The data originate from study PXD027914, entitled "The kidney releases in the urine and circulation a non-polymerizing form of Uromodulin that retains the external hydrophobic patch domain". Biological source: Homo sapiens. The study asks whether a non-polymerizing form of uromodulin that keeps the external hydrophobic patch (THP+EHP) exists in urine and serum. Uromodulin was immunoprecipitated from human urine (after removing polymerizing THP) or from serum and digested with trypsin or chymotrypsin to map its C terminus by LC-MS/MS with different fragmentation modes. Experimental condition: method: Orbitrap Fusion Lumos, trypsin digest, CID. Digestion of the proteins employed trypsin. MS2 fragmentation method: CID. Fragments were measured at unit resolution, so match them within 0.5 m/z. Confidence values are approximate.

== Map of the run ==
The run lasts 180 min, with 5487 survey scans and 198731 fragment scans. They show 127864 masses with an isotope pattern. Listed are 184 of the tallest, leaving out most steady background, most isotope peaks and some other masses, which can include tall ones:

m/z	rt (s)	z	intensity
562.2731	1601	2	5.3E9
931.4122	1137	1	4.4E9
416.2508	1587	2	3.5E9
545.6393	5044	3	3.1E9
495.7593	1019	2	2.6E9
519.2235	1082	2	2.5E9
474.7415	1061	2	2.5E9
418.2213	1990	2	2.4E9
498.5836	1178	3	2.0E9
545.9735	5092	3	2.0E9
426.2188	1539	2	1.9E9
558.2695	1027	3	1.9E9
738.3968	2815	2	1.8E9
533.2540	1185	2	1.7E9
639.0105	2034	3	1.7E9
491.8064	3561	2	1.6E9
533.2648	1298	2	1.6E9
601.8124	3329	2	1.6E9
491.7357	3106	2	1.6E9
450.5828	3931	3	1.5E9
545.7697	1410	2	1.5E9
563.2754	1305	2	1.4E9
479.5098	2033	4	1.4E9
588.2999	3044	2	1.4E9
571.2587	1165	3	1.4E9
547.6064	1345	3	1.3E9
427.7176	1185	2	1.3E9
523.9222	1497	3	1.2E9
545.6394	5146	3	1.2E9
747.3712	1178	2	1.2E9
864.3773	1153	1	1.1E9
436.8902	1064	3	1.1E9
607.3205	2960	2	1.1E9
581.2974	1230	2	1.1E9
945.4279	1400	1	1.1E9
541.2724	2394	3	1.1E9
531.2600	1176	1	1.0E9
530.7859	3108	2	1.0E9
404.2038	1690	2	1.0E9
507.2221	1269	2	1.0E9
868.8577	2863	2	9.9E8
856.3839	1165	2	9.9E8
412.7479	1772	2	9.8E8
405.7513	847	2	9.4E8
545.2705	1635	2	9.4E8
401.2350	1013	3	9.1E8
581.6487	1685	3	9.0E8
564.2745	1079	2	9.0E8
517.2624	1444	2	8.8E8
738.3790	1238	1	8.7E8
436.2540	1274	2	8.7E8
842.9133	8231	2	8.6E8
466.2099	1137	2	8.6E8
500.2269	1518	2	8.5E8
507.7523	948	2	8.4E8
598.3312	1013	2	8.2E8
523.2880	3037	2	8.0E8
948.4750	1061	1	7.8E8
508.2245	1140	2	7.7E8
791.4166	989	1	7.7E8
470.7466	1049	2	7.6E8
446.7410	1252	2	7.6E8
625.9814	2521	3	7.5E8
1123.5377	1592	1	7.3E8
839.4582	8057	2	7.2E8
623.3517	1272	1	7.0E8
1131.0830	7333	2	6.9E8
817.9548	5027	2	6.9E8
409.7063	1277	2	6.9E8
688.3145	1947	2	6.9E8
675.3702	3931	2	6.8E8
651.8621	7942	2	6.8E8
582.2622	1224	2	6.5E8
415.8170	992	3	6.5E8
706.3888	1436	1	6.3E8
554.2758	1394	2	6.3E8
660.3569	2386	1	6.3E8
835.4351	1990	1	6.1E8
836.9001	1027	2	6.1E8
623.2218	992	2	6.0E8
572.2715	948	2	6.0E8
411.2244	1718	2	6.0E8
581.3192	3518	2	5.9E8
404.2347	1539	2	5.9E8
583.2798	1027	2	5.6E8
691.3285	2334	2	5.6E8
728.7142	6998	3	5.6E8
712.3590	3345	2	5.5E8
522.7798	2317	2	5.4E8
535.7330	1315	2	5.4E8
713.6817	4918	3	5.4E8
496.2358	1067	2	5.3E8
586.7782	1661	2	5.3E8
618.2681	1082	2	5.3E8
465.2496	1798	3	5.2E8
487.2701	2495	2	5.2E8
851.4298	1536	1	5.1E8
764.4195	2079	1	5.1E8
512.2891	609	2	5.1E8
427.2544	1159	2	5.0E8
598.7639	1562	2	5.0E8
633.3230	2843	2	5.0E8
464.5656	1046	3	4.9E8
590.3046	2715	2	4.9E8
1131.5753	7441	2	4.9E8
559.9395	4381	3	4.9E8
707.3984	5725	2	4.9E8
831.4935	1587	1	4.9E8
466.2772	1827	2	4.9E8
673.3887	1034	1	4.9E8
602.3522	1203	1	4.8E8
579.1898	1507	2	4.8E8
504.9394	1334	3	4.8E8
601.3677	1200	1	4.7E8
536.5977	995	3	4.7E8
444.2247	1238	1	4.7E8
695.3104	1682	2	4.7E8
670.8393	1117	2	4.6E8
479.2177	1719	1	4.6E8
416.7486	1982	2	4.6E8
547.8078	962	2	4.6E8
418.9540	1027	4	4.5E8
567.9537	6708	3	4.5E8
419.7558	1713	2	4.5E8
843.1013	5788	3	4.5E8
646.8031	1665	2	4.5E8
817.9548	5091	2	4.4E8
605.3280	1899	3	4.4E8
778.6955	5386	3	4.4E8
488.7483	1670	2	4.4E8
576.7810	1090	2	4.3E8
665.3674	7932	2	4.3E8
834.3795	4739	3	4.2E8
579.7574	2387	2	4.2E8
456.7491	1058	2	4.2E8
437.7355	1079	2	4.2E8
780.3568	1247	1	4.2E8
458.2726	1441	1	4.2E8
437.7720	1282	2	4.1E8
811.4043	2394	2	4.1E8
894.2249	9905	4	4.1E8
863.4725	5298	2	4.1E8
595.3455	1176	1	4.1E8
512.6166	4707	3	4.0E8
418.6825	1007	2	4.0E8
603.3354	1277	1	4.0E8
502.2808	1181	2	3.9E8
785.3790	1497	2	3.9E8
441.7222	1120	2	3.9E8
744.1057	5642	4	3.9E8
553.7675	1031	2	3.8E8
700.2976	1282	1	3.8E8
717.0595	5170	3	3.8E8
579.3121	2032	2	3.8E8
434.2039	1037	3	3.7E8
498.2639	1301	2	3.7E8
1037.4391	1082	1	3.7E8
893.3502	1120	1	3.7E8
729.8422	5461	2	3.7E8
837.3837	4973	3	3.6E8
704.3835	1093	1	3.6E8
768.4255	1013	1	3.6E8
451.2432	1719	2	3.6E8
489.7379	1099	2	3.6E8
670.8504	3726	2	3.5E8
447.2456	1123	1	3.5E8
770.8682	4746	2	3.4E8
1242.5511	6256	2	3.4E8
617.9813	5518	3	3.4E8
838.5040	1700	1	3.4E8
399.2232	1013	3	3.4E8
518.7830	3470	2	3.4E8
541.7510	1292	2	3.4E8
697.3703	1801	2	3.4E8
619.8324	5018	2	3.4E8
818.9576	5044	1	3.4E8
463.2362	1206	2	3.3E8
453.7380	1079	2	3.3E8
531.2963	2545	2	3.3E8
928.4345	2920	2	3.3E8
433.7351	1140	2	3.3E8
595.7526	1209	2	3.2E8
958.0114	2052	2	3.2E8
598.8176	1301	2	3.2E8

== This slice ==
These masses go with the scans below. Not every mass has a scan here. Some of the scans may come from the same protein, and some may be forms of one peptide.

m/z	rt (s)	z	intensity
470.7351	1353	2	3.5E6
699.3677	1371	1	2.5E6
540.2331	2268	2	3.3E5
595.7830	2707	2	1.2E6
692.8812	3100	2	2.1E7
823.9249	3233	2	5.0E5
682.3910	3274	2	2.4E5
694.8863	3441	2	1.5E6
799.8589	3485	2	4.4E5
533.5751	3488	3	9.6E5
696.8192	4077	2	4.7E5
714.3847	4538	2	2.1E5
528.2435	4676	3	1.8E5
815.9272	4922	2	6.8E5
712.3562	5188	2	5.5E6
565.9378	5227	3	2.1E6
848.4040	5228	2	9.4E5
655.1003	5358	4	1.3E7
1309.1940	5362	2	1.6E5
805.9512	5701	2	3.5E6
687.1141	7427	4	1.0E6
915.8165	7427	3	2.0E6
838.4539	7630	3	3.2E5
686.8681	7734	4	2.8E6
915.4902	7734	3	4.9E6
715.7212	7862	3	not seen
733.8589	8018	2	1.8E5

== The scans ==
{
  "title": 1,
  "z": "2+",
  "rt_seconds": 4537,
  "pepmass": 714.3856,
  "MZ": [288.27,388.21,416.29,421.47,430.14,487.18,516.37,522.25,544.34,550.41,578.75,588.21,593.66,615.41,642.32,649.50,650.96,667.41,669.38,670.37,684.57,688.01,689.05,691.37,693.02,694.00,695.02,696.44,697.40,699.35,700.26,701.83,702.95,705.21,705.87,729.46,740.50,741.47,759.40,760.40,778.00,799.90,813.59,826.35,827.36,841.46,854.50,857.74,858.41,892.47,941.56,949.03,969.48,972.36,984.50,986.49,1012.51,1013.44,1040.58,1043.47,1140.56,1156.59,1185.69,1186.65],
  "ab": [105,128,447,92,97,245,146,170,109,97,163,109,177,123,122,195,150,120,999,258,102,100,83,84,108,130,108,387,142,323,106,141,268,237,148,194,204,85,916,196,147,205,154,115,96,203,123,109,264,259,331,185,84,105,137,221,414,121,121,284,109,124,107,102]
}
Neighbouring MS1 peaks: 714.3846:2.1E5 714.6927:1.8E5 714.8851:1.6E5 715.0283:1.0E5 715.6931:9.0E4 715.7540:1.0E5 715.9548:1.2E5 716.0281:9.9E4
Sequence: (carb)-SSGLVSNAPGVQIR [highly likely]
From: Phosphatidylcholine-sterol acyltransferase (LCAT, P04180)
Peak assignments:
y6+ 669.38
b8+ 759.40
y3+ 416.29
b11+ 1012.51
y9+ 941.56
b5+ 487.18
y7+ 740.50
b8+ isotope 760.40
y13++ 649.50
b4+ 388.21
y8+ 854.50
b11+ isotope 1013.44
y10+ 1040.58
b12+ 1140.56
y2+ 288.27
y7+ isotope 741.47

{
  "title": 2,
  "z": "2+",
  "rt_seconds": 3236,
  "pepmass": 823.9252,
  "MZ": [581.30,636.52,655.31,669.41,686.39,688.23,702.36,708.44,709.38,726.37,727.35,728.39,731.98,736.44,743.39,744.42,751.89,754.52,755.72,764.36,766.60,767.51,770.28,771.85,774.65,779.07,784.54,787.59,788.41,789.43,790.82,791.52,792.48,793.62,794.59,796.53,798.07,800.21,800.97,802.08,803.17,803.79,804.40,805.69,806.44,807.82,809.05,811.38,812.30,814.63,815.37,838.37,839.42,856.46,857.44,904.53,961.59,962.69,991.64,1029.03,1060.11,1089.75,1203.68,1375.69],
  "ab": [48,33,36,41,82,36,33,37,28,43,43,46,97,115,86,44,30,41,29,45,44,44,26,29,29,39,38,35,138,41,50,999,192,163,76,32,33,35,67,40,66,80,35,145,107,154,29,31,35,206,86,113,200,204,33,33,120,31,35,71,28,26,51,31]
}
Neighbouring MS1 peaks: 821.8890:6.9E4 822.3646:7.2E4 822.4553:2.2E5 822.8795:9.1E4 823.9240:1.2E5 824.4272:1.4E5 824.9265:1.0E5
Sequence: LASGDNQGIPIM(ox)SSIK [almost certain]
From: Phosphatidylcholine-sterol acyltransferase (LCAT, P04180)
Peak assignments:
y7+ 791.52
b9+ 856.46
b9-NH3+ 839.42
y7+ isotope 792.48
y9+ 961.59
b9-H2O+ 838.37
y14++ 731.98
b8+ 743.39
b7+ 686.39
y11+ 1203.68
y5+ 581.30
b8+ isotope 744.42
b8-NH3+ 726.37
b7-NH3+ 669.41
b9+ isotope 857.44
y8+ 904.53
y13+ 1375.69
y9+ isotope 962.69

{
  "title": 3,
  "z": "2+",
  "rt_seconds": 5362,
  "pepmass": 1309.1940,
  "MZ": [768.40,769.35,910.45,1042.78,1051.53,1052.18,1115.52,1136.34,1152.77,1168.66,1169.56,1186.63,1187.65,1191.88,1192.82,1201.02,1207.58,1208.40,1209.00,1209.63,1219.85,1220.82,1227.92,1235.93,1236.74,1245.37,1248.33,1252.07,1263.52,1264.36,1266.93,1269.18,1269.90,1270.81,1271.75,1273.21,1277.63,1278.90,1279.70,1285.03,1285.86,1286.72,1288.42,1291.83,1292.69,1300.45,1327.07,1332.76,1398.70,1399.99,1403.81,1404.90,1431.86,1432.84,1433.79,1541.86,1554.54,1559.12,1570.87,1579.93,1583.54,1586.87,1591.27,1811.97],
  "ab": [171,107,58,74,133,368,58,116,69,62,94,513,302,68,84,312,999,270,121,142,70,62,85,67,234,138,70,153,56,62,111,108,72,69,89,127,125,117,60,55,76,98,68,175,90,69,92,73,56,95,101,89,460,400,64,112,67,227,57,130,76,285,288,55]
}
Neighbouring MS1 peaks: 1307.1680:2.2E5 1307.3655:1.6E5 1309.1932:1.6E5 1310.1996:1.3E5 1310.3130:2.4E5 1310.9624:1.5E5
Sequence: AELSN(deam)HTRPVILVPGC(cam)LGNQLEAK [highly likely]
From: Phosphatidylcholine-sterol acyltransferase (LCAT, P04180)
Peak assignments:
y11+ 1186.63
b13+ 1431.86
b13+ isotope 1432.84
b22++ 1201.02
y11+ isotope 1187.65
y19++ 1051.53
y22++ 1209.00
b21++ 1136.34
a13+ 1403.81
y11-NH3+ 1169.56
b12+ 1332.76
b11+ 1219.85
y21++ 1152.77
y11-H2O+ 1168.66
b11+ isotope 1220.82
b8+ 910.45
y13+ 1398.70

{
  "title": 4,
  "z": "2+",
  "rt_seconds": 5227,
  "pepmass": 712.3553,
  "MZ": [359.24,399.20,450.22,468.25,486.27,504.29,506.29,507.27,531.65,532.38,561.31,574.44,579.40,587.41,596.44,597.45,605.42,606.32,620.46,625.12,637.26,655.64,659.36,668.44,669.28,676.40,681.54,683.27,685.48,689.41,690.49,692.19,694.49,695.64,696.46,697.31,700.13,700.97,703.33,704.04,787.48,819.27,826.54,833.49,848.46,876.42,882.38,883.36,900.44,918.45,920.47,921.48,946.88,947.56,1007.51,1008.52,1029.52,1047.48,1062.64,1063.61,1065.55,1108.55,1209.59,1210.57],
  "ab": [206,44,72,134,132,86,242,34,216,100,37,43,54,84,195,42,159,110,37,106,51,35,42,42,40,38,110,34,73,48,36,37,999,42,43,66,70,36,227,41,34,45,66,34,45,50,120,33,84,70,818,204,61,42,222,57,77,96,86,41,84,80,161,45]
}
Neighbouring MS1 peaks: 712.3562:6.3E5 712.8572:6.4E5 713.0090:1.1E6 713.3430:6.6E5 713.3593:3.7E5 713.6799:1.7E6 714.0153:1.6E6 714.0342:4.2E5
Sequence: ITTTSPWMFPSR [almost certain]
From: Phosphatidylcholine-sterol acyltransferase (LCAT, P04180)
Peak assignments:
y7+ 920.47
y4+ 506.29
prec-H2O++ 703.33
y8+ 1007.51
y3+ 359.24
y7+ isotope 921.48
y10-H2O++ 596.44
y10+ 1209.59
y10++ 605.42
b5-H2O+ 486.27
b9-H2O+ 1047.48
b5+ 504.29
b9+ 1065.55
b8-H2O+ 900.44
y9+ 1108.55
b8+ 918.45
y8+ isotope 1008.52
y5+ 637.26
y10+ isotope 1210.57
b4-H2O+ 399.20
y4+ isotope 507.27
b7+ 787.48

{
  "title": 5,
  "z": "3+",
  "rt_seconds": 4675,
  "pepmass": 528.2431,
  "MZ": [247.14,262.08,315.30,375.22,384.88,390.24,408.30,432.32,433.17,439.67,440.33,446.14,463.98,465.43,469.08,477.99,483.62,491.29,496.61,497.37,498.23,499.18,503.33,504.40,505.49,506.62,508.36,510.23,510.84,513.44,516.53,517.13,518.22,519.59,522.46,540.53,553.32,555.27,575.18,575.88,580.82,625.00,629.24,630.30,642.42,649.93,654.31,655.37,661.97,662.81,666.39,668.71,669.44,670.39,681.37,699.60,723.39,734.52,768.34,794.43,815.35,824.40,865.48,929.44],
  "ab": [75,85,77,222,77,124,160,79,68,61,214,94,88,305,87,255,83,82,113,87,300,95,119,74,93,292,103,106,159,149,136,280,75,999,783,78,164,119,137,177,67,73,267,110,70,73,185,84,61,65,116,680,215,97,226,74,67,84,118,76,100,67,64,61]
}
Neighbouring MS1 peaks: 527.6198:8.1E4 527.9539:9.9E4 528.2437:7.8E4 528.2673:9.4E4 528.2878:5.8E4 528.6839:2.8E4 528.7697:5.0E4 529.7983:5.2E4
Sequence: DKPDVVNWMC(cam)YR [almost certain]
From: Phosphatidylcholine-sterol acyltransferase (LCAT, P04180)
Peak assignments:
prec-H2O+++ 522.46
y6++ 465.43
y3+ 498.23
y4+ 629.24
b8++ 477.99
b6+ 654.31
y5++ 408.30
b5+ 555.27
b7+ 768.34
y4+ isotope 630.30
y5+ 815.35
y3+ isotope 499.18
y11++ 734.52
b6+ isotope 655.37
b7++ 384.88
y4++ 315.30
y6+ 929.44

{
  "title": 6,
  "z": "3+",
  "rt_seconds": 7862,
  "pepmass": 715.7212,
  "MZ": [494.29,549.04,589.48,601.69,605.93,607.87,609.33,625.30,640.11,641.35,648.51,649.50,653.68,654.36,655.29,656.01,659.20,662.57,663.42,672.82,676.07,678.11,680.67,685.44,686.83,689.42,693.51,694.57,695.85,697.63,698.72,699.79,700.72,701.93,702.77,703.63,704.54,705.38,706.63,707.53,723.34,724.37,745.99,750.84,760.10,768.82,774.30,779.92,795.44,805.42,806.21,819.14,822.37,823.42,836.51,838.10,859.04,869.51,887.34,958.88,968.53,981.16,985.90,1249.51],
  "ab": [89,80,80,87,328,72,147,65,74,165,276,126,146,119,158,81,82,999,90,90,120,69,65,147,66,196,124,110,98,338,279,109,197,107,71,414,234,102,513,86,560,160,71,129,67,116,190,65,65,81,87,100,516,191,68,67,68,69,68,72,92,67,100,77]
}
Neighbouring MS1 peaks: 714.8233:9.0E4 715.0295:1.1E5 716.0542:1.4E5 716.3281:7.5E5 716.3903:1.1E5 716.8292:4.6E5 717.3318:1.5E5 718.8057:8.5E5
Sequence: LAGYLHTLVQNLVNN(deam)GYVR [highly likely]
From: Phosphatidylcholine-sterol acyltransferase (LCAT, P04180)
Peak assignments:
b12++ 662.57
y6+ 723.34
y7+ 822.37
b11++ 605.93
y7+ isotope 823.42
y6+ isotope 724.37
b6+ 655.29
y5+ 609.33
b14++ 768.82
b18++ 985.90
y12++ 695.85
b9+ 968.53
y4+ 494.29
y7-NH3+ or y14-H2O++ 805.42
b10++ 549.04
y10++ 589.48
y13++ 745.99
y18+++ 678.11
b8+ 869.51
y17++ 981.16
b14-H2O++ 760.10

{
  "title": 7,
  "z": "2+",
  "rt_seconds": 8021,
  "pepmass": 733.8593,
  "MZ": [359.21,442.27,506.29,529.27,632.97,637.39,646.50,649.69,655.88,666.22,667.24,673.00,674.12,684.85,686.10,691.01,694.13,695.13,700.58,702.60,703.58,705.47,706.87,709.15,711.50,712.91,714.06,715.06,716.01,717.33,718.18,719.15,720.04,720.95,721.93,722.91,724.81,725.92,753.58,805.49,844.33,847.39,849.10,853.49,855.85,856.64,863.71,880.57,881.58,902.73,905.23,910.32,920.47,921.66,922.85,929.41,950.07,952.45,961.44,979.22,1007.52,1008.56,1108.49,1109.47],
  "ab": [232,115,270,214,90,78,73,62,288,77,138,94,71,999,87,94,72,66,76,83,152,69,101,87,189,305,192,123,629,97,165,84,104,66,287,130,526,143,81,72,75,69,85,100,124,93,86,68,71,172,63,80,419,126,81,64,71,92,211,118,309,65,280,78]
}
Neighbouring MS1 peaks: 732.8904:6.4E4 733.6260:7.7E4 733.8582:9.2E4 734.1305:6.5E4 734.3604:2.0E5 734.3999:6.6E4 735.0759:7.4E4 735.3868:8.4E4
Against scan 4, this peptide measures about 43.01 Da heavier. Shared peaks include that scan's y4+, y5+, y7+ and y8+. Moved by the same mass: that scan's b8+ to 961.44.
Sequence: (carb)-ITTTSPWMFPSR [more likely than not]
From: Phosphatidylcholine-sterol acyltransferase (LCAT, P04180), if the peptide is right
Peak assignments:
prec-H2O++ 724.81
y7+ 920.47
y8+ 1007.52
y11++ 655.88
y9+ or b9+ 1108.49
y4+ 506.29
b3+ or y3+ 359.21
b5-H2O+ 529.27
b8+ 961.44
y7+ isotope 921.66
b4-H2O+ 442.27
y5+ 637.39
y6-H2O+ 805.49
y8+ isotope 1008.56

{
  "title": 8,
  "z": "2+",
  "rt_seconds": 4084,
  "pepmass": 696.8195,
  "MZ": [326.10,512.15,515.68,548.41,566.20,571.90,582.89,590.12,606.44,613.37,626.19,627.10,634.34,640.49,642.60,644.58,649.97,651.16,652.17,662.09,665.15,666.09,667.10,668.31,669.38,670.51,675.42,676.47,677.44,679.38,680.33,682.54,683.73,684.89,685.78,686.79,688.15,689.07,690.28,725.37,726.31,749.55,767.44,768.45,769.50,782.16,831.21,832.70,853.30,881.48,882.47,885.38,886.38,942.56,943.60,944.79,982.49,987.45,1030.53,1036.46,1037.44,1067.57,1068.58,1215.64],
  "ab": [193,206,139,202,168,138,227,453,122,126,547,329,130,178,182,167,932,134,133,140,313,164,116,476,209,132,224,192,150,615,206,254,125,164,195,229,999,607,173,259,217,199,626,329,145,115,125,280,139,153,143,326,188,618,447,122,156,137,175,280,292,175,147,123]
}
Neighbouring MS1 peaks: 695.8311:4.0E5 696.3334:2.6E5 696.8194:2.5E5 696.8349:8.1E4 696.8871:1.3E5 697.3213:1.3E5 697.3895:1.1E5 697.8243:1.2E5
Sequence: LDKPDVVNWM(ox)C(cam) [almost certain]
From: Phosphatidylcholine-sterol acyltransferase (LCAT, P04180)
Peak assignments:
prec-H2O++ 688.15
b7+ 767.44
y4+ 626.19
b6+ 668.31
b7+ isotope 768.45
y8+ 1036.46
y5+ 725.37
y9++ 582.89
b6+ isotope 669.38
y3+ 512.15
y2+ 326.10
y10++ 640.49
b9+ 1067.57
b8+ 881.48
b9+ isotope 1068.58

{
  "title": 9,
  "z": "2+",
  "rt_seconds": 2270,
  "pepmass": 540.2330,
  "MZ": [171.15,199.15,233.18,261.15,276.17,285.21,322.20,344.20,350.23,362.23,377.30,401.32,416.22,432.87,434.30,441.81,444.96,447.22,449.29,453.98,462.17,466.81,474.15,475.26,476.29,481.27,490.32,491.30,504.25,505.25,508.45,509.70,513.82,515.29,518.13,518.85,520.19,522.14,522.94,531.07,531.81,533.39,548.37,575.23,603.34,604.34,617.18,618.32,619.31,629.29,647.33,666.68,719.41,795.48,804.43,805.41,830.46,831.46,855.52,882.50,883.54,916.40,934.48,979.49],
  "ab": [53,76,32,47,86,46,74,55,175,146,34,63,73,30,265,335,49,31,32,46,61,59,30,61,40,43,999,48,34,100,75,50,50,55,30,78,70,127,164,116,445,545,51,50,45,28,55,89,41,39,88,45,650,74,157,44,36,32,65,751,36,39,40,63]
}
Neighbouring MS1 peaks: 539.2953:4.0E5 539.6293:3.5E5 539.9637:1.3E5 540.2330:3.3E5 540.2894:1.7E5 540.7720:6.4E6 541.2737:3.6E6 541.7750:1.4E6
Sequence: DC(cam)WIDNTR [less likely]
From: Phosphatidylcholine-sterol acyltransferase (LCAT, P04180), if the peptide is right
Peak assignments:
a3+ 434.30
y6+ 804.43
prec-H2O++ 531.07
y4+ 505.25
y5+ 618.32
y2+ or b2+ 276.17
b3+ 462.17
b4+ 575.23
y6+ isotope 805.41
y5+ isotope 619.31

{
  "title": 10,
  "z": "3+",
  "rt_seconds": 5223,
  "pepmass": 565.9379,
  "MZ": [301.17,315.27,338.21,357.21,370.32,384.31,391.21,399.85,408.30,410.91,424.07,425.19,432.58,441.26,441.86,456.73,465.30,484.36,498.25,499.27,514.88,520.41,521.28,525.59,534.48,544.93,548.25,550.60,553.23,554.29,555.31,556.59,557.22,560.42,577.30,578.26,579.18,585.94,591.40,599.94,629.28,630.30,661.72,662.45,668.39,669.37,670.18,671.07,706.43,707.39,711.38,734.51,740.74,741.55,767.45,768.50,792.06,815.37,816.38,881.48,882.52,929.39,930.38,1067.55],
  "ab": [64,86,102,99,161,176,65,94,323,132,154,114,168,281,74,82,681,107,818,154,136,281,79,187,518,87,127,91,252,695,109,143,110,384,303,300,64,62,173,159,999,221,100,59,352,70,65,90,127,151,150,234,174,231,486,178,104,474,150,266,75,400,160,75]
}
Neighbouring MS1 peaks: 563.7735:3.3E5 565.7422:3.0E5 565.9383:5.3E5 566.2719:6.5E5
Relative to scan 5, this peptide measures about 113.08 Da heavier. Shared peaks include scan 5's y3+, y4+, y4++, y5+, y5++, y6+, y6++ and y11++. Shifted by that mass, divided by the ion's charge: that scan's b5+ to 668.39 (b6+ here), b6+ to 767.45 (b7+ here), b7+ to 881.48 (b8+ here), b7++ to 441.26 (b8++ here), b8++ to 534.48 (b9++ here).
Sequence: LDKPDVVNWMC(cam)YR [almost certain]
From: Phosphatidylcholine-sterol acyltransferase (LCAT, P04180)
Peak assignments:
y4+ 629.28
y3+ 498.25
y6++ 465.30
b9++ 534.48
b7+ 767.45
y5+ 815.37
y6+ 929.39
b6+ 668.39
y5++ 408.30
b8++ 441.26
b8+ 881.48
y11++ 734.51
y4+ isotope 630.30
b7+ isotope 768.50
b7++ 384.31
y6+ isotope 930.38
b10++ 599.94
y3+ isotope 499.27
y5+ isotope 816.38
y7++ 514.88
y12++ 792.06
y2+ 338.21
b3+ 357.21
y4++ 315.27
b8+ isotope 882.52
b9+ 1067.55
b6+ isotope 669.37

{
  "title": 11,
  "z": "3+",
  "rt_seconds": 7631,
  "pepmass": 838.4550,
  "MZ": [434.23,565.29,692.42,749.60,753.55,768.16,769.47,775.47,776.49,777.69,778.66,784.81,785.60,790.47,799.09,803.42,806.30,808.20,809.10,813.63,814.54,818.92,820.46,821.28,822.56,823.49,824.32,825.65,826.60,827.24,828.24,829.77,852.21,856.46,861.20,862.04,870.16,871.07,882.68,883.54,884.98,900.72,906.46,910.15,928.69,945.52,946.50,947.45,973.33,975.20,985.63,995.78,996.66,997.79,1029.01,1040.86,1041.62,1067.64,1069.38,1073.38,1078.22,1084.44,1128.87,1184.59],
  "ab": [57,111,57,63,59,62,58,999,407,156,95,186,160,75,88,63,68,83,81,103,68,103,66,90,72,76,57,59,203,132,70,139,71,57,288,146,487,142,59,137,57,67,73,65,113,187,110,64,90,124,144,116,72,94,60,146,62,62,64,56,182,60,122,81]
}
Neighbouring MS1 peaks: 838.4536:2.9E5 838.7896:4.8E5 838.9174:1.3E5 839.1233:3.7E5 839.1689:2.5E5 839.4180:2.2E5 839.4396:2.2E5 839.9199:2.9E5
Sequence: GGSIKPMLVLASGDNQGIPIMSSIK [almost certain]
From: Phosphatidylcholine-sterol acyltransferase (LCAT, P04180)
Peak assignments:
y7+ 775.47
b18++ 870.16
y7+ isotope 776.49
b18-H2O++ 861.20
y9+ 945.52
b16++ 784.81
b21++ 1040.86
b9+ 883.54
b20++ 975.20
y5+ 565.29
y9+ isotope 946.50
b17++ 813.63
b24++ 1184.59
b11+ 1067.64
y4+ 434.23

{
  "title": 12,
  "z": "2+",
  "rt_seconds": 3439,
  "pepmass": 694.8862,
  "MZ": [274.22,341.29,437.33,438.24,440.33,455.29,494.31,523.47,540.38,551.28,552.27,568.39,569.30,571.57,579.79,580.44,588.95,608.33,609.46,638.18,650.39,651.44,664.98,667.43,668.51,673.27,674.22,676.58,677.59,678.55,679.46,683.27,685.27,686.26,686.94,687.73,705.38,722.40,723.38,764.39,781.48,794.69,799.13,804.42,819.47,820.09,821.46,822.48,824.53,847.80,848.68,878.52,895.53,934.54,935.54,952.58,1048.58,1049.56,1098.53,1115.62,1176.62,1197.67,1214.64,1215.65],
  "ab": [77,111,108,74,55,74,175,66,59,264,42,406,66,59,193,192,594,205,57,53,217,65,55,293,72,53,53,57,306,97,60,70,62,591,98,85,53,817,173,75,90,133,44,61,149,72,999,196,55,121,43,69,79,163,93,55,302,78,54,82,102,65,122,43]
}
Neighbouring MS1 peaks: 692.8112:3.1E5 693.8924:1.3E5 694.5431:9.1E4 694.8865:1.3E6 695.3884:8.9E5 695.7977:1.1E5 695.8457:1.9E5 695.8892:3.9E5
Sequence: LVQNLVNNGYVR [almost certain]
From: Phosphatidylcholine-sterol acyltransferase (LCAT, P04180)
Peak assignments:
y7+ 821.46
y6+ 722.40
y10++ 588.95
prec-H2O++ 686.26
b5+ 568.39
y9+ 1048.58
b6+ 667.43
b5-NH3+ 551.28
b6-NH3+ 650.39
y5+ 608.33
y7+ isotope 822.48
y4+ 494.31
y6+ isotope 723.38
y8+ 934.54
b11+ 1214.64
b3+ 341.29
y3+ or b4-H2O+ 437.33
y10+ 1176.62
b7+ 781.48
b10+ 1115.62
b8+ 895.53
y9+ isotope 1049.56
y2+ 274.22
b7-NH3+ 764.39
b4+ 455.29
b6+ isotope 668.51
b8-NH3+ 878.52
b5+ isotope 569.30
b11-NH3+ 1197.67
b6-NH3+ isotope 651.44
y7-NH3+ 804.42
a5+ 540.38
y5+ isotope 609.46
b9+ 952.58
b10-NH3+ 1098.53
y6-NH3+ 705.38
b11+ isotope 1215.65
b5-NH3+ isotope 552.27

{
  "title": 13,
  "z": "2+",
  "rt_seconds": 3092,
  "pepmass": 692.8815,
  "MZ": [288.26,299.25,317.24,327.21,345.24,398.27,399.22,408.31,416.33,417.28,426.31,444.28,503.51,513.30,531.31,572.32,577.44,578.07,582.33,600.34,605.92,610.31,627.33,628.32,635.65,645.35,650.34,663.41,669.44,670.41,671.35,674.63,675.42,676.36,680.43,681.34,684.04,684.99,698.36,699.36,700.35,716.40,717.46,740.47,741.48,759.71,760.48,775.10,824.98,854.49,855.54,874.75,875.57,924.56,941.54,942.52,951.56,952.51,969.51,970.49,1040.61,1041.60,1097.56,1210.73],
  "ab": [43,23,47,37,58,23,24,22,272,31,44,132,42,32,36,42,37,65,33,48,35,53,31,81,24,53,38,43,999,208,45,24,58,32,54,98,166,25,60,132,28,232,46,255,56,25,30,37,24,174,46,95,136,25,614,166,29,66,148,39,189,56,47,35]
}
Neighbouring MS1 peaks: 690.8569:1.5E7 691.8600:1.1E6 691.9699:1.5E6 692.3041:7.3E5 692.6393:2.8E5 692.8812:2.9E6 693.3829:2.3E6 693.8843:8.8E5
Compared with scan 1, this peptide measures about 43.01 Da lighter. Shared peaks include scan 1's y2+, y3+, y6+, y7+, y8+, y9+ and y10+. Shifted by that mass: that scan's b4+ to 345.24, b5+ to 444.28, b8+ to 716.40, b11+ to 969.51, b12+ to 1097.56.
Sequence: SSGLVSNAPGVQIR [almost certain]
From: Phosphatidylcholine-sterol acyltransferase (LCAT, P04180)
Peak assignments:
y6+ 669.44
y9+ 941.54
y3+ 416.33
y7+ 740.47
b8+ 716.40
y6+ isotope 670.41
y10+ 1040.61
y8+ 854.49
prec-H2O++ 684.04
y9+ isotope 942.52
b11+ 969.51
b8-NH3+ 699.36
b5+ 444.28
b7-NH3+ 628.32
b11-NH3+ 952.51
b8-H2O+ 698.36
b4+ 345.24
y10+ isotope 1041.60
y7+ isotope 741.48
b7+ 645.35
a4+ 317.24
b12+ 1097.56
b8+ isotope 717.46
y8+ isotope 855.54
b5-H2O+ 426.31
y2+ 288.26
y5+ 572.32
b11+ isotope 970.49
y11++ 577.44
b4-H2O+ 327.21
b6+ 531.31
b6-H2O+ 513.30
b7-H2O+ 627.33
y3+ isotope 417.28
b11-H2O+ 951.56
b8-NH3+ isotope 700.35
y9-NH3+ 924.56
y3-NH3+ 399.22
y3-H2O+ 398.27

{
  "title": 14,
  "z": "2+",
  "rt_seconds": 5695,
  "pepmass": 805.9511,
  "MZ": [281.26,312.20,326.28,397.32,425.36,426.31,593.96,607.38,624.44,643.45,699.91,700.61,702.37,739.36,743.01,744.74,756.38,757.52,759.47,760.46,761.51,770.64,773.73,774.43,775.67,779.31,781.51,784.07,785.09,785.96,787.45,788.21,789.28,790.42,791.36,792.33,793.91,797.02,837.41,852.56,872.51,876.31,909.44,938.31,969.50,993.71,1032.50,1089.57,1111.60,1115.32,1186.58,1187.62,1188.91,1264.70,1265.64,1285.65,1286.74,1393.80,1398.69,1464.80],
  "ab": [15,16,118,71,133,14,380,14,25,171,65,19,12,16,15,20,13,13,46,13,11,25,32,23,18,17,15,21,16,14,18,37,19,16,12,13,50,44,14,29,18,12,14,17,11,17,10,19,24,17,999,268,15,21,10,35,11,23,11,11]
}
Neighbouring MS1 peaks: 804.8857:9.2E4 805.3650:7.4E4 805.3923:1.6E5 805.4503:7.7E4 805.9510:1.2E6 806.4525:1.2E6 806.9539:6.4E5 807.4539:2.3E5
Relative to scan 3, the neutral mass is about 1006.49 Da lighter. Shared peaks include that scan's y11+. Shifted by that mass: scan 3's b12+ to 326.28 (b3+ here), b13+ to 425.36 (b4+ here).
Sequence: VILVPGC(cam)LGNQLEAK [almost certain]
From: Phosphatidylcholine-sterol acyltransferase (LCAT, P04180)
Peak assignments:
y11+ 1186.58
y11++ 593.96
y11+ isotope 1187.62
y12++ 643.45
b4+ 425.36
b3+ 326.28
a4+ 397.32
y13++ 699.91
y7+ 759.47
prec-H2O++ 797.02
y12+ 1285.65
b8+ 852.56
b13+ 1393.80
b12+ 1264.70
b4+ isotope 426.31
y7+ isotope 760.46
y12+ isotope 1286.74
b12+ isotope 1265.64

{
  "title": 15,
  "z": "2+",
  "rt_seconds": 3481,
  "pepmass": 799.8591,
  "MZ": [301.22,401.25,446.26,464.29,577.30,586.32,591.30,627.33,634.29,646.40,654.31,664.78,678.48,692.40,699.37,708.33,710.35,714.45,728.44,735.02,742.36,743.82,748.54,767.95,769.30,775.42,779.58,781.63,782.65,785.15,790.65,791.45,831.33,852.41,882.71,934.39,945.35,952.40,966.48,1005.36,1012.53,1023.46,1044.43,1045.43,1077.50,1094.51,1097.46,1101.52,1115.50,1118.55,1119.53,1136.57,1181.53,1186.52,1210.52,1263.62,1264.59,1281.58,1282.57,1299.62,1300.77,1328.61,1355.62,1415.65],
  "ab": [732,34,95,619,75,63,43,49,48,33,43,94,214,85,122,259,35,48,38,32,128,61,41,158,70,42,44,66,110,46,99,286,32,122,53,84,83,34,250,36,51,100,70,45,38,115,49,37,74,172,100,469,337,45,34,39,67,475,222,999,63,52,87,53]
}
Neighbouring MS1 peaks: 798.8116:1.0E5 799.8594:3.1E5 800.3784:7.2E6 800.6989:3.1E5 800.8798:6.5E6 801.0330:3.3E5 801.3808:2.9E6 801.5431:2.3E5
Compared with scan 5, the neutral mass is about 16.00 Da heavier. Recurring here: that scan's b6+. Shifted by that mass, divided by the ion's charge: that scan's y5+ to 831.33, y6+ to 945.35, y11++ to 742.36.
Sequence: DKPDVVNWM(ox)C(cam)YR [almost certain]
From: Phosphatidylcholine-sterol acyltransferase (LCAT, P04180)
Peak assignments:
y10++ 678.48
y11++ 742.36
prec-H2O++ 790.65
y10+ 1355.62
y6+ 945.35
y7+ 1044.43
y4-H2O+ 627.33
y7+ isotope 1045.43
b6+ 654.31
b9+ 1101.52
y5+ 831.33

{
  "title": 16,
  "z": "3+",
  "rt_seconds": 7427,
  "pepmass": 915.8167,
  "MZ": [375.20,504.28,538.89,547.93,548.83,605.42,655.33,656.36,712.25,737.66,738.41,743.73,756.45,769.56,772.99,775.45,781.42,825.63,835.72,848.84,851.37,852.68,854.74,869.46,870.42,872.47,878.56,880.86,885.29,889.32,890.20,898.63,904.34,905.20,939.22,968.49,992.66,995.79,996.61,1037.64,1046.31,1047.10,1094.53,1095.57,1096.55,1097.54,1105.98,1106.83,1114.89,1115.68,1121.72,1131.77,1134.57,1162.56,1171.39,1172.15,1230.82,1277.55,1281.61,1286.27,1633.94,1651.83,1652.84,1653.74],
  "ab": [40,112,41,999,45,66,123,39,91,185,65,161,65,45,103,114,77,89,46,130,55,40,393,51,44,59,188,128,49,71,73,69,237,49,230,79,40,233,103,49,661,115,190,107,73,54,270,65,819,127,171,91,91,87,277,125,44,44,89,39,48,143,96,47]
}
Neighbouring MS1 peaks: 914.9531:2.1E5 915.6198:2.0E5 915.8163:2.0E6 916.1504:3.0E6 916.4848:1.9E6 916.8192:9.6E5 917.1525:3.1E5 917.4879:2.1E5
Relative to scan 6, this peptide measures about 600.29 Da heavier. The peaks in common include scan 6's b6+, b8+ and b9+. Moved by the same mass, divided by the ion's charge: that scan's b18++ to 1286.27 (b23++ here), y4+ to 1094.53 (y9+ here), y10++ to 889.32 (y15++ here), y12++ to 995.79 (y17++ here), y13++ to 1046.31 (y18++ here).
Sequence: LAGYLHTLVQNLVNN(deam)GYVRDETVR [highly likely]
From: Phosphatidylcholine-sterol acyltransferase (LCAT, P04180)
Peak assignments:
y9++ 547.93
y19++ 1114.89
y18++ 1046.31
y22+++ or b16++ 854.74
y20++ 1171.39
y17++ 995.79
y16++ 939.22
y9+ 1094.53
b20++ 1121.72
y19+++ 743.73
b15+ 1651.83
y15-NH3++ or y15-H2O++ 880.86
b6+ 655.33
y6+ 775.45
y4+ 504.28
y9+ isotope 1095.57
b15+ isotope 1652.84
y12++ or b13++ 712.25
y22++ 1281.61
y14++ 825.63
y20-NH3++ or y20-H2O++ 1162.56
b9+ 968.49
y15++ 889.32
y10++ 605.42
b7+ 756.45
b7-H2O+ 738.41
b8-H2O+ 851.37
b8+ 869.46
b15-H2O+ 1633.94
y3+ 375.20
b6+ isotope 656.36
b23++ 1286.27

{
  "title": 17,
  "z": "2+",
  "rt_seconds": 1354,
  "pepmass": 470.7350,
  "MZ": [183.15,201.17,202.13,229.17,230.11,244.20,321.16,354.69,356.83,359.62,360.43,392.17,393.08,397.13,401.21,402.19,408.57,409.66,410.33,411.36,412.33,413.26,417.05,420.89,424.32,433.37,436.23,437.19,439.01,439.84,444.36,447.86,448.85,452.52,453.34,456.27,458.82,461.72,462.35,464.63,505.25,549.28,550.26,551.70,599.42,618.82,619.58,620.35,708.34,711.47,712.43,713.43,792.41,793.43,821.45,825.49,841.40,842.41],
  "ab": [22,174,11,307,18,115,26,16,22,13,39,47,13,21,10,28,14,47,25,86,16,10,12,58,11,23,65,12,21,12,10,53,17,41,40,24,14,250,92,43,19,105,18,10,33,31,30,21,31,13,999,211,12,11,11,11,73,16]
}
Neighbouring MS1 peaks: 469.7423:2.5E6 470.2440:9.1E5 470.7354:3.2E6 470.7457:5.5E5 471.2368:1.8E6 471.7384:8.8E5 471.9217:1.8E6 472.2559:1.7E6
Sequence: VEYLDSSK [almost certain]
From: Phosphatidylcholine-sterol acyltransferase (LCAT, P04180)
Peak assignments:
y6+ 712.43
b2+ 229.17
prec-H2O++ 461.72
y6+ isotope 713.43
a2+ 201.17
y5+ 549.28
y7+ 841.40
y4+ 436.23
b3+ 392.17
y3+ 321.16
y6++ 356.83
b5+ 620.35
y5+ isotope 550.26
y7+ isotope 842.41
b3+ isotope 393.08
y4+ isotope 437.19

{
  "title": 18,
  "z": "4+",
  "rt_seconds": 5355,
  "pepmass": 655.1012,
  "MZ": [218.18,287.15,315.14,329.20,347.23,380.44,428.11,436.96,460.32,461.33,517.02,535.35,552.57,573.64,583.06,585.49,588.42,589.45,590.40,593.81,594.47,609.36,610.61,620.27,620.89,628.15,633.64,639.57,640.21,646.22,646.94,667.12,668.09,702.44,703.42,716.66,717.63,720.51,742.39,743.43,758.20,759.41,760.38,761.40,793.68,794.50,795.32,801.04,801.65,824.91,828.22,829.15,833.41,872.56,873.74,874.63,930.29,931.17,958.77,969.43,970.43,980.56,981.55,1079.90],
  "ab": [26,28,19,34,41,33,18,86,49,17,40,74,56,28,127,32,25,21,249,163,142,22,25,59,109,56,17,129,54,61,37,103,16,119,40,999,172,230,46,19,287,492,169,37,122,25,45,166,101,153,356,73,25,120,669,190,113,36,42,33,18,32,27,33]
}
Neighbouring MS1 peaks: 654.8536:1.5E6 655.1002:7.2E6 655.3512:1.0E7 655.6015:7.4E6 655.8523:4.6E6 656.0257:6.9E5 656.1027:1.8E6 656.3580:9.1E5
Sequence: AELSN(deam)HTRPVILVPGC(cam)LGNQLEAK [more likely than not]
From: Phosphatidylcholine-sterol acyltransferase (LCAT, P04180), if the peptide is right
Peak assignments:
b13++ 716.66
b16++ 873.74
y7+ 759.41
b21+++ 758.20
b20+++ 720.51
y7+ isotope 760.38
y11++ 593.81
b23+++ 824.91
b18+++ 639.57
b16+++ 583.06
b15++ 793.68
y8+ 872.56
y6+ 702.44
b17++ 930.29
b12++ 667.12
y8++ 436.96
y4+ 460.32
y7-NH3+ 742.39
b18++ 958.77
y3+ 347.23
y6+ isotope 703.42
y3-H2O+ 329.20
y7++ 380.44
b20++ 1079.90
y2+ 218.18
b11++ 610.61
y5+ 588.42
y7-NH3+ isotope 743.43
y4+ isotope 461.33

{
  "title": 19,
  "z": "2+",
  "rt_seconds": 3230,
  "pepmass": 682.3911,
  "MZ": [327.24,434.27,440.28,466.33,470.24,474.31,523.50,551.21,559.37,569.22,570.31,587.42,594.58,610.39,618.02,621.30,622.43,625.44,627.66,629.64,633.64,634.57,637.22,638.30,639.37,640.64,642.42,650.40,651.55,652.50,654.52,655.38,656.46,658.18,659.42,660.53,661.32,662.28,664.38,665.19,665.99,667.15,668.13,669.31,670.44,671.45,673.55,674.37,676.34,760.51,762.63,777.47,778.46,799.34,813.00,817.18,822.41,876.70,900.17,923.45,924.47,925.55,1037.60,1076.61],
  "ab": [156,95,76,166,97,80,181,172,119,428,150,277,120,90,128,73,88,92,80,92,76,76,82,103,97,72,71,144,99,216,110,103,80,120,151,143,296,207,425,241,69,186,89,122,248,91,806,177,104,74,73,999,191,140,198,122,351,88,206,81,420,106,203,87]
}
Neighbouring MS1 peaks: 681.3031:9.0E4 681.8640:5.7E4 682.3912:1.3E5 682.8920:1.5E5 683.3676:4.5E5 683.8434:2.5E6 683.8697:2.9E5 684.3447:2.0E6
Sequence: LNVLFPPHTTPK [more likely than not]
From: Phosphatidylcholine-sterol acyltransferase (LCAT, P04180), if the peptide is right
Peak assignments:
y7+ 777.47
prec-H2O++ 673.55
y10++ 569.22
y8+ 924.47
b5+ 587.42
y9+ 1037.60
y7+ isotope 778.46
b3+ 327.24
a5+ 559.37
y8+ isotope 925.55
b4+ 440.28
y7-NH3+ 760.51

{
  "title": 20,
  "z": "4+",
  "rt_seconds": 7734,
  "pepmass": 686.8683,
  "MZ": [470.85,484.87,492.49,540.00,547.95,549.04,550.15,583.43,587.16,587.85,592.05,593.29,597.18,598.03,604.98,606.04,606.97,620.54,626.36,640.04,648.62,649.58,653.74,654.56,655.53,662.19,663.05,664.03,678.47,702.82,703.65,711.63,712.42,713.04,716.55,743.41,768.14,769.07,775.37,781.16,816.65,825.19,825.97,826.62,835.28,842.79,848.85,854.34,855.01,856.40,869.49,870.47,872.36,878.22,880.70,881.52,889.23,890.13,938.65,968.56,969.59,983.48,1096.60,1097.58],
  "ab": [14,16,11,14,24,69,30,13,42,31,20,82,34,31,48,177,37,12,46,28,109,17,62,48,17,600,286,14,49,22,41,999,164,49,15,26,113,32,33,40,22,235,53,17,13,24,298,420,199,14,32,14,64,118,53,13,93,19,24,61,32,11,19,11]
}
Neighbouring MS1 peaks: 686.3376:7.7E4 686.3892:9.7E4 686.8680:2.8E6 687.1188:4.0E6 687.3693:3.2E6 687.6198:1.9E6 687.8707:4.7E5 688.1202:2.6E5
Against scan 16, this peptide measures about 0.98 Da lighter. The peaks in common include scan 16's b8+, b9+, y6+, y14++ and y15++.
Sequence: LAGYLHTLVQNLVNNGYVRDETVR [almost certain]
From: Phosphatidylcholine-sterol acyltransferase (LCAT, P04180)
Peak assignments:
y12++ 711.63
b12++ or y11++ 662.19
b16++ or y22+++ 854.34
y14++ 825.19
b11++ 606.04
y23+++ 878.22
y13++ 768.14
y15++ 889.23
y15+++ 593.29
b9+ 968.56
y6+ 775.37
b8+ 869.49
b9+ isotope 969.59
y16++ 938.65
b8+ isotope 870.47

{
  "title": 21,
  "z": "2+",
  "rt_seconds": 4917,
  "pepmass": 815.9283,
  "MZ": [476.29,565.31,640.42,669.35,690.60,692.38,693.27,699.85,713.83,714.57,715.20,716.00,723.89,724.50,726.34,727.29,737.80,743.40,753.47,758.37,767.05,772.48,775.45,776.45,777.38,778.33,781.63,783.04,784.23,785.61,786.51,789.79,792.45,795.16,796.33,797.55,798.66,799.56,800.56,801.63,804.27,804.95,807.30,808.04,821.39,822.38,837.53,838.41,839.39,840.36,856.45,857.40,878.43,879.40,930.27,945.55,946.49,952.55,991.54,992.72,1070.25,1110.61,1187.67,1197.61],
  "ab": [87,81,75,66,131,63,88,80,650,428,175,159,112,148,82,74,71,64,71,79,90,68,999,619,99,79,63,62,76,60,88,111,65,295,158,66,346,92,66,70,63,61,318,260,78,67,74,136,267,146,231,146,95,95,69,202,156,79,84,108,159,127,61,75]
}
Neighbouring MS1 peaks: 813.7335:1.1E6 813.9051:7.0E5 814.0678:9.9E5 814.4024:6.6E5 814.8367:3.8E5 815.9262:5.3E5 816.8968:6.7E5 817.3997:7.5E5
Relative to scan 2, the neutral mass is about 15.99 Da lighter. Shared peaks include that scan's b8+ and b9+. Moved by the same mass, divided by the ion's charge: that scan's y5+ to 565.31, y7+ to 775.45, y9+ to 945.55, y11+ to 1187.67, y14++ to 723.89.
Sequence: LASGDNQGIPIMSSIK [highly likely]
From: Phosphatidylcholine-sterol acyltransferase (LCAT, P04180)
Peak assignments:
y7+ 775.45
y7+ isotope 776.45
prec-H2O++ 807.30
b9-NH3+ 839.39
b9+ 856.45
y9+ 945.55
y9+ isotope 946.49
b9+ isotope 857.40
b9-NH3+ isotope 840.36
b9-H2O+ 838.41
y14++ 723.89
b8-NH3+ 726.34
y5+ 565.31
y7-NH3+ 758.37
b12+ 1197.61
b7-NH3+ 669.35
b8+ 743.40
y11+ 1187.67

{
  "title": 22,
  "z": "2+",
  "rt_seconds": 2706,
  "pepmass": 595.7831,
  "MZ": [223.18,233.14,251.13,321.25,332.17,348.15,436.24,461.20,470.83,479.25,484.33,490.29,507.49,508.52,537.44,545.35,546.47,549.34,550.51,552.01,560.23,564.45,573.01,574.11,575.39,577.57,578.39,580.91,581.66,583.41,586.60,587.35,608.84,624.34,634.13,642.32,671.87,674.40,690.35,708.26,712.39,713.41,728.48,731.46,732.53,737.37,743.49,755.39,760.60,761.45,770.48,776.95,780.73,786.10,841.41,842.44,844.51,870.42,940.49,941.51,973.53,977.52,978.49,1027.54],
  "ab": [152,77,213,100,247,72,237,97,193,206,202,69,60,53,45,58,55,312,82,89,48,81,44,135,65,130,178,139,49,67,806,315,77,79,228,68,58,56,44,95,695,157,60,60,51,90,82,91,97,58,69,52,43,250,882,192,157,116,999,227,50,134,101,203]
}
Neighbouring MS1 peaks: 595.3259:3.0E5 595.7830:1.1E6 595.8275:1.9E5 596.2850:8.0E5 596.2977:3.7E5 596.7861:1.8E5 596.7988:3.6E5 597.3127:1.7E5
Relative to scan 17, the neutral mass is about 250.10 Da heavier. Recurring here: scan 17's y3+, y4+, y5+, y6+ and y7+. Moved by the same mass: scan 17's b2+ to 479.25 (b4+ here), b3+ to 642.32 (b5+ here), b5+ to 870.42 (b7+ here).
Sequence: YSVEYLDSSK [almost certain]
From: Phosphatidylcholine-sterol acyltransferase (LCAT, P04180)
Peak assignments:
y8+ 940.49
y7+ 841.41
prec-H2O++ 586.60
y6+ 712.39
y5+ 549.34
b3-H2O+ 332.17
y4+ 436.24
y8+ isotope 941.51
b2+ 251.13
b4+ 479.25
y9+ 1027.54
y8++ 470.83
y7+ isotope 842.44
y6+ isotope 713.41
a2+ 223.18
b7+ 870.42
y3+ 321.25
b4-H2O+ 461.20
b6+ 755.39
b6-H2O+ 737.37
y5+ isotope 550.51
b5-H2O+ 624.34
b2-H2O+ 233.14
b5+ 642.32

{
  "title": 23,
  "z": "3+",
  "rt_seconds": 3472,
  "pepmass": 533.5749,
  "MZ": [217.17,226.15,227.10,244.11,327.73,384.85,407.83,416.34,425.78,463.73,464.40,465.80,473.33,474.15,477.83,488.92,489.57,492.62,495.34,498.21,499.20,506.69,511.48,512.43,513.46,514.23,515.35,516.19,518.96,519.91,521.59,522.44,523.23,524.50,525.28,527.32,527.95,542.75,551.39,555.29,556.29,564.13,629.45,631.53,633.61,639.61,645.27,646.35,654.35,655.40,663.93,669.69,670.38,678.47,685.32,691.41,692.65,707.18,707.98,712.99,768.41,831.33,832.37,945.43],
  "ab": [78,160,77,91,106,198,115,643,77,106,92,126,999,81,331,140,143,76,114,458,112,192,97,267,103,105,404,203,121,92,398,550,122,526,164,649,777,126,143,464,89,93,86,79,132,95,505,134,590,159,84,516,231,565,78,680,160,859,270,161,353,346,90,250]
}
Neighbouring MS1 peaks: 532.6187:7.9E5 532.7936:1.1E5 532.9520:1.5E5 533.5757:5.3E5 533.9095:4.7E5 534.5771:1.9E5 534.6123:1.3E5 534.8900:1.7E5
Same neutral mass as scan 15, in a different charge state and at about the same time. Recurring here: scan 15's b6+, y5+, y6+ and y10++.
Sequence: DKPDVVNWM(ox)C(cam)YR [almost certain]
From: Phosphatidylcholine-sterol acyltransferase (LCAT, P04180)
Peak assignments:
y6++ 473.33
prec-H2O+++ 527.95
y5++ 416.34
b6+ 654.35
y10++ 678.47
y4+ 645.27
b5+ 555.29
y3+ 498.21
b7+ 768.41
y5+ 831.33
b8++ 477.83
y6+ 945.43
b7++ 384.85
b11++ 712.99
b2-H2O+ 226.15
b6+ isotope 655.40
b9++ 551.39
y4+ isotope 646.35
y3+ isotope 499.20
b6++ 327.73
b2+ 244.11
y5+ isotope 832.37
b5+ isotope 556.29
b10++ 631.53

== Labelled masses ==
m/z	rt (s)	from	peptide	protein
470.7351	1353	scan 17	VEYLDSSK	LCAT
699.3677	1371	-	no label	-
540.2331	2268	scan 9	DC(cam)WIDNTR (only a guess)	LCAT, if the peptide is right
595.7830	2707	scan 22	YSVEYLDSSK	LCAT
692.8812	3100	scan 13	SSGLVSNAPGVQIR	LCAT
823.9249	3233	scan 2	LASGDNQGIPIM(ox)SSIK	LCAT
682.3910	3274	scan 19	LNVLFPPHTTPK (uncertain)	LCAT, if the peptide is right
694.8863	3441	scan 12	LVQNLVNNGYVR	LCAT
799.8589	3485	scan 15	DKPDVVNWM(ox)C(cam)YR	LCAT
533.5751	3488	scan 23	DKPDVVNWM(ox)C(cam)YR	LCAT
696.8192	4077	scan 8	LDKPDVVNWM(ox)C(cam)	LCAT
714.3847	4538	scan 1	(carb)-SSGLVSNAPGVQIR	LCAT
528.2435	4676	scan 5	DKPDVVNWMC(cam)YR	LCAT
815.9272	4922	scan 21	LASGDNQGIPIMSSIK	LCAT
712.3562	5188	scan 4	ITTTSPWMFPSR	LCAT
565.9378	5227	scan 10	LDKPDVVNWMC(cam)YR	LCAT
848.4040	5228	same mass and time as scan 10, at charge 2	LDKPDVVNWMC(cam)YR	LCAT
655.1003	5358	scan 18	AELSN(deam)HTRPVILVPGC(cam)LGNQLEAK (uncertain)	LCAT, if the peptide is right
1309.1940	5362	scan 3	AELSN(deam)HTRPVILVPGC(cam)LGNQLEAK	LCAT
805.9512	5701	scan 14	VILVPGC(cam)LGNQLEAK	LCAT
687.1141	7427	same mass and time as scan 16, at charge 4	LAGYLHTLVQNLVNN(deam)GYVRDETVR	LCAT
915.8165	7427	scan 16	LAGYLHTLVQNLVNN(deam)GYVRDETVR	LCAT
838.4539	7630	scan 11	GGSIKPMLVLASGDNQGIPIMSSIK	LCAT
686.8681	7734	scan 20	LAGYLHTLVQNLVNNGYVRDETVR	LCAT
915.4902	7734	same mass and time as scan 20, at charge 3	LAGYLHTLVQNLVNNGYVRDETVR	LCAT
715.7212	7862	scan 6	LAGYLHTLVQNLVNN(deam)GYVR	LCAT
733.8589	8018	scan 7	(carb)-ITTTSPWMFPSR (uncertain)	LCAT, if the peptide is right

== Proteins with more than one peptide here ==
- Scans 1, 2, 3, 4, 5, 6, 8, 10, 11, 12, 13, 14, 15, 16, 17, 20, 21, 22 and 23: 14 peptides of Phosphatidylcholine-sterol acyltransferase (LCAT, P04180). These scans cover residues 40-76, 110-123, 131-164, 238-262 and 269-280 of its 440 residues. Scans 7, 9, 18 and 19 may belong here too.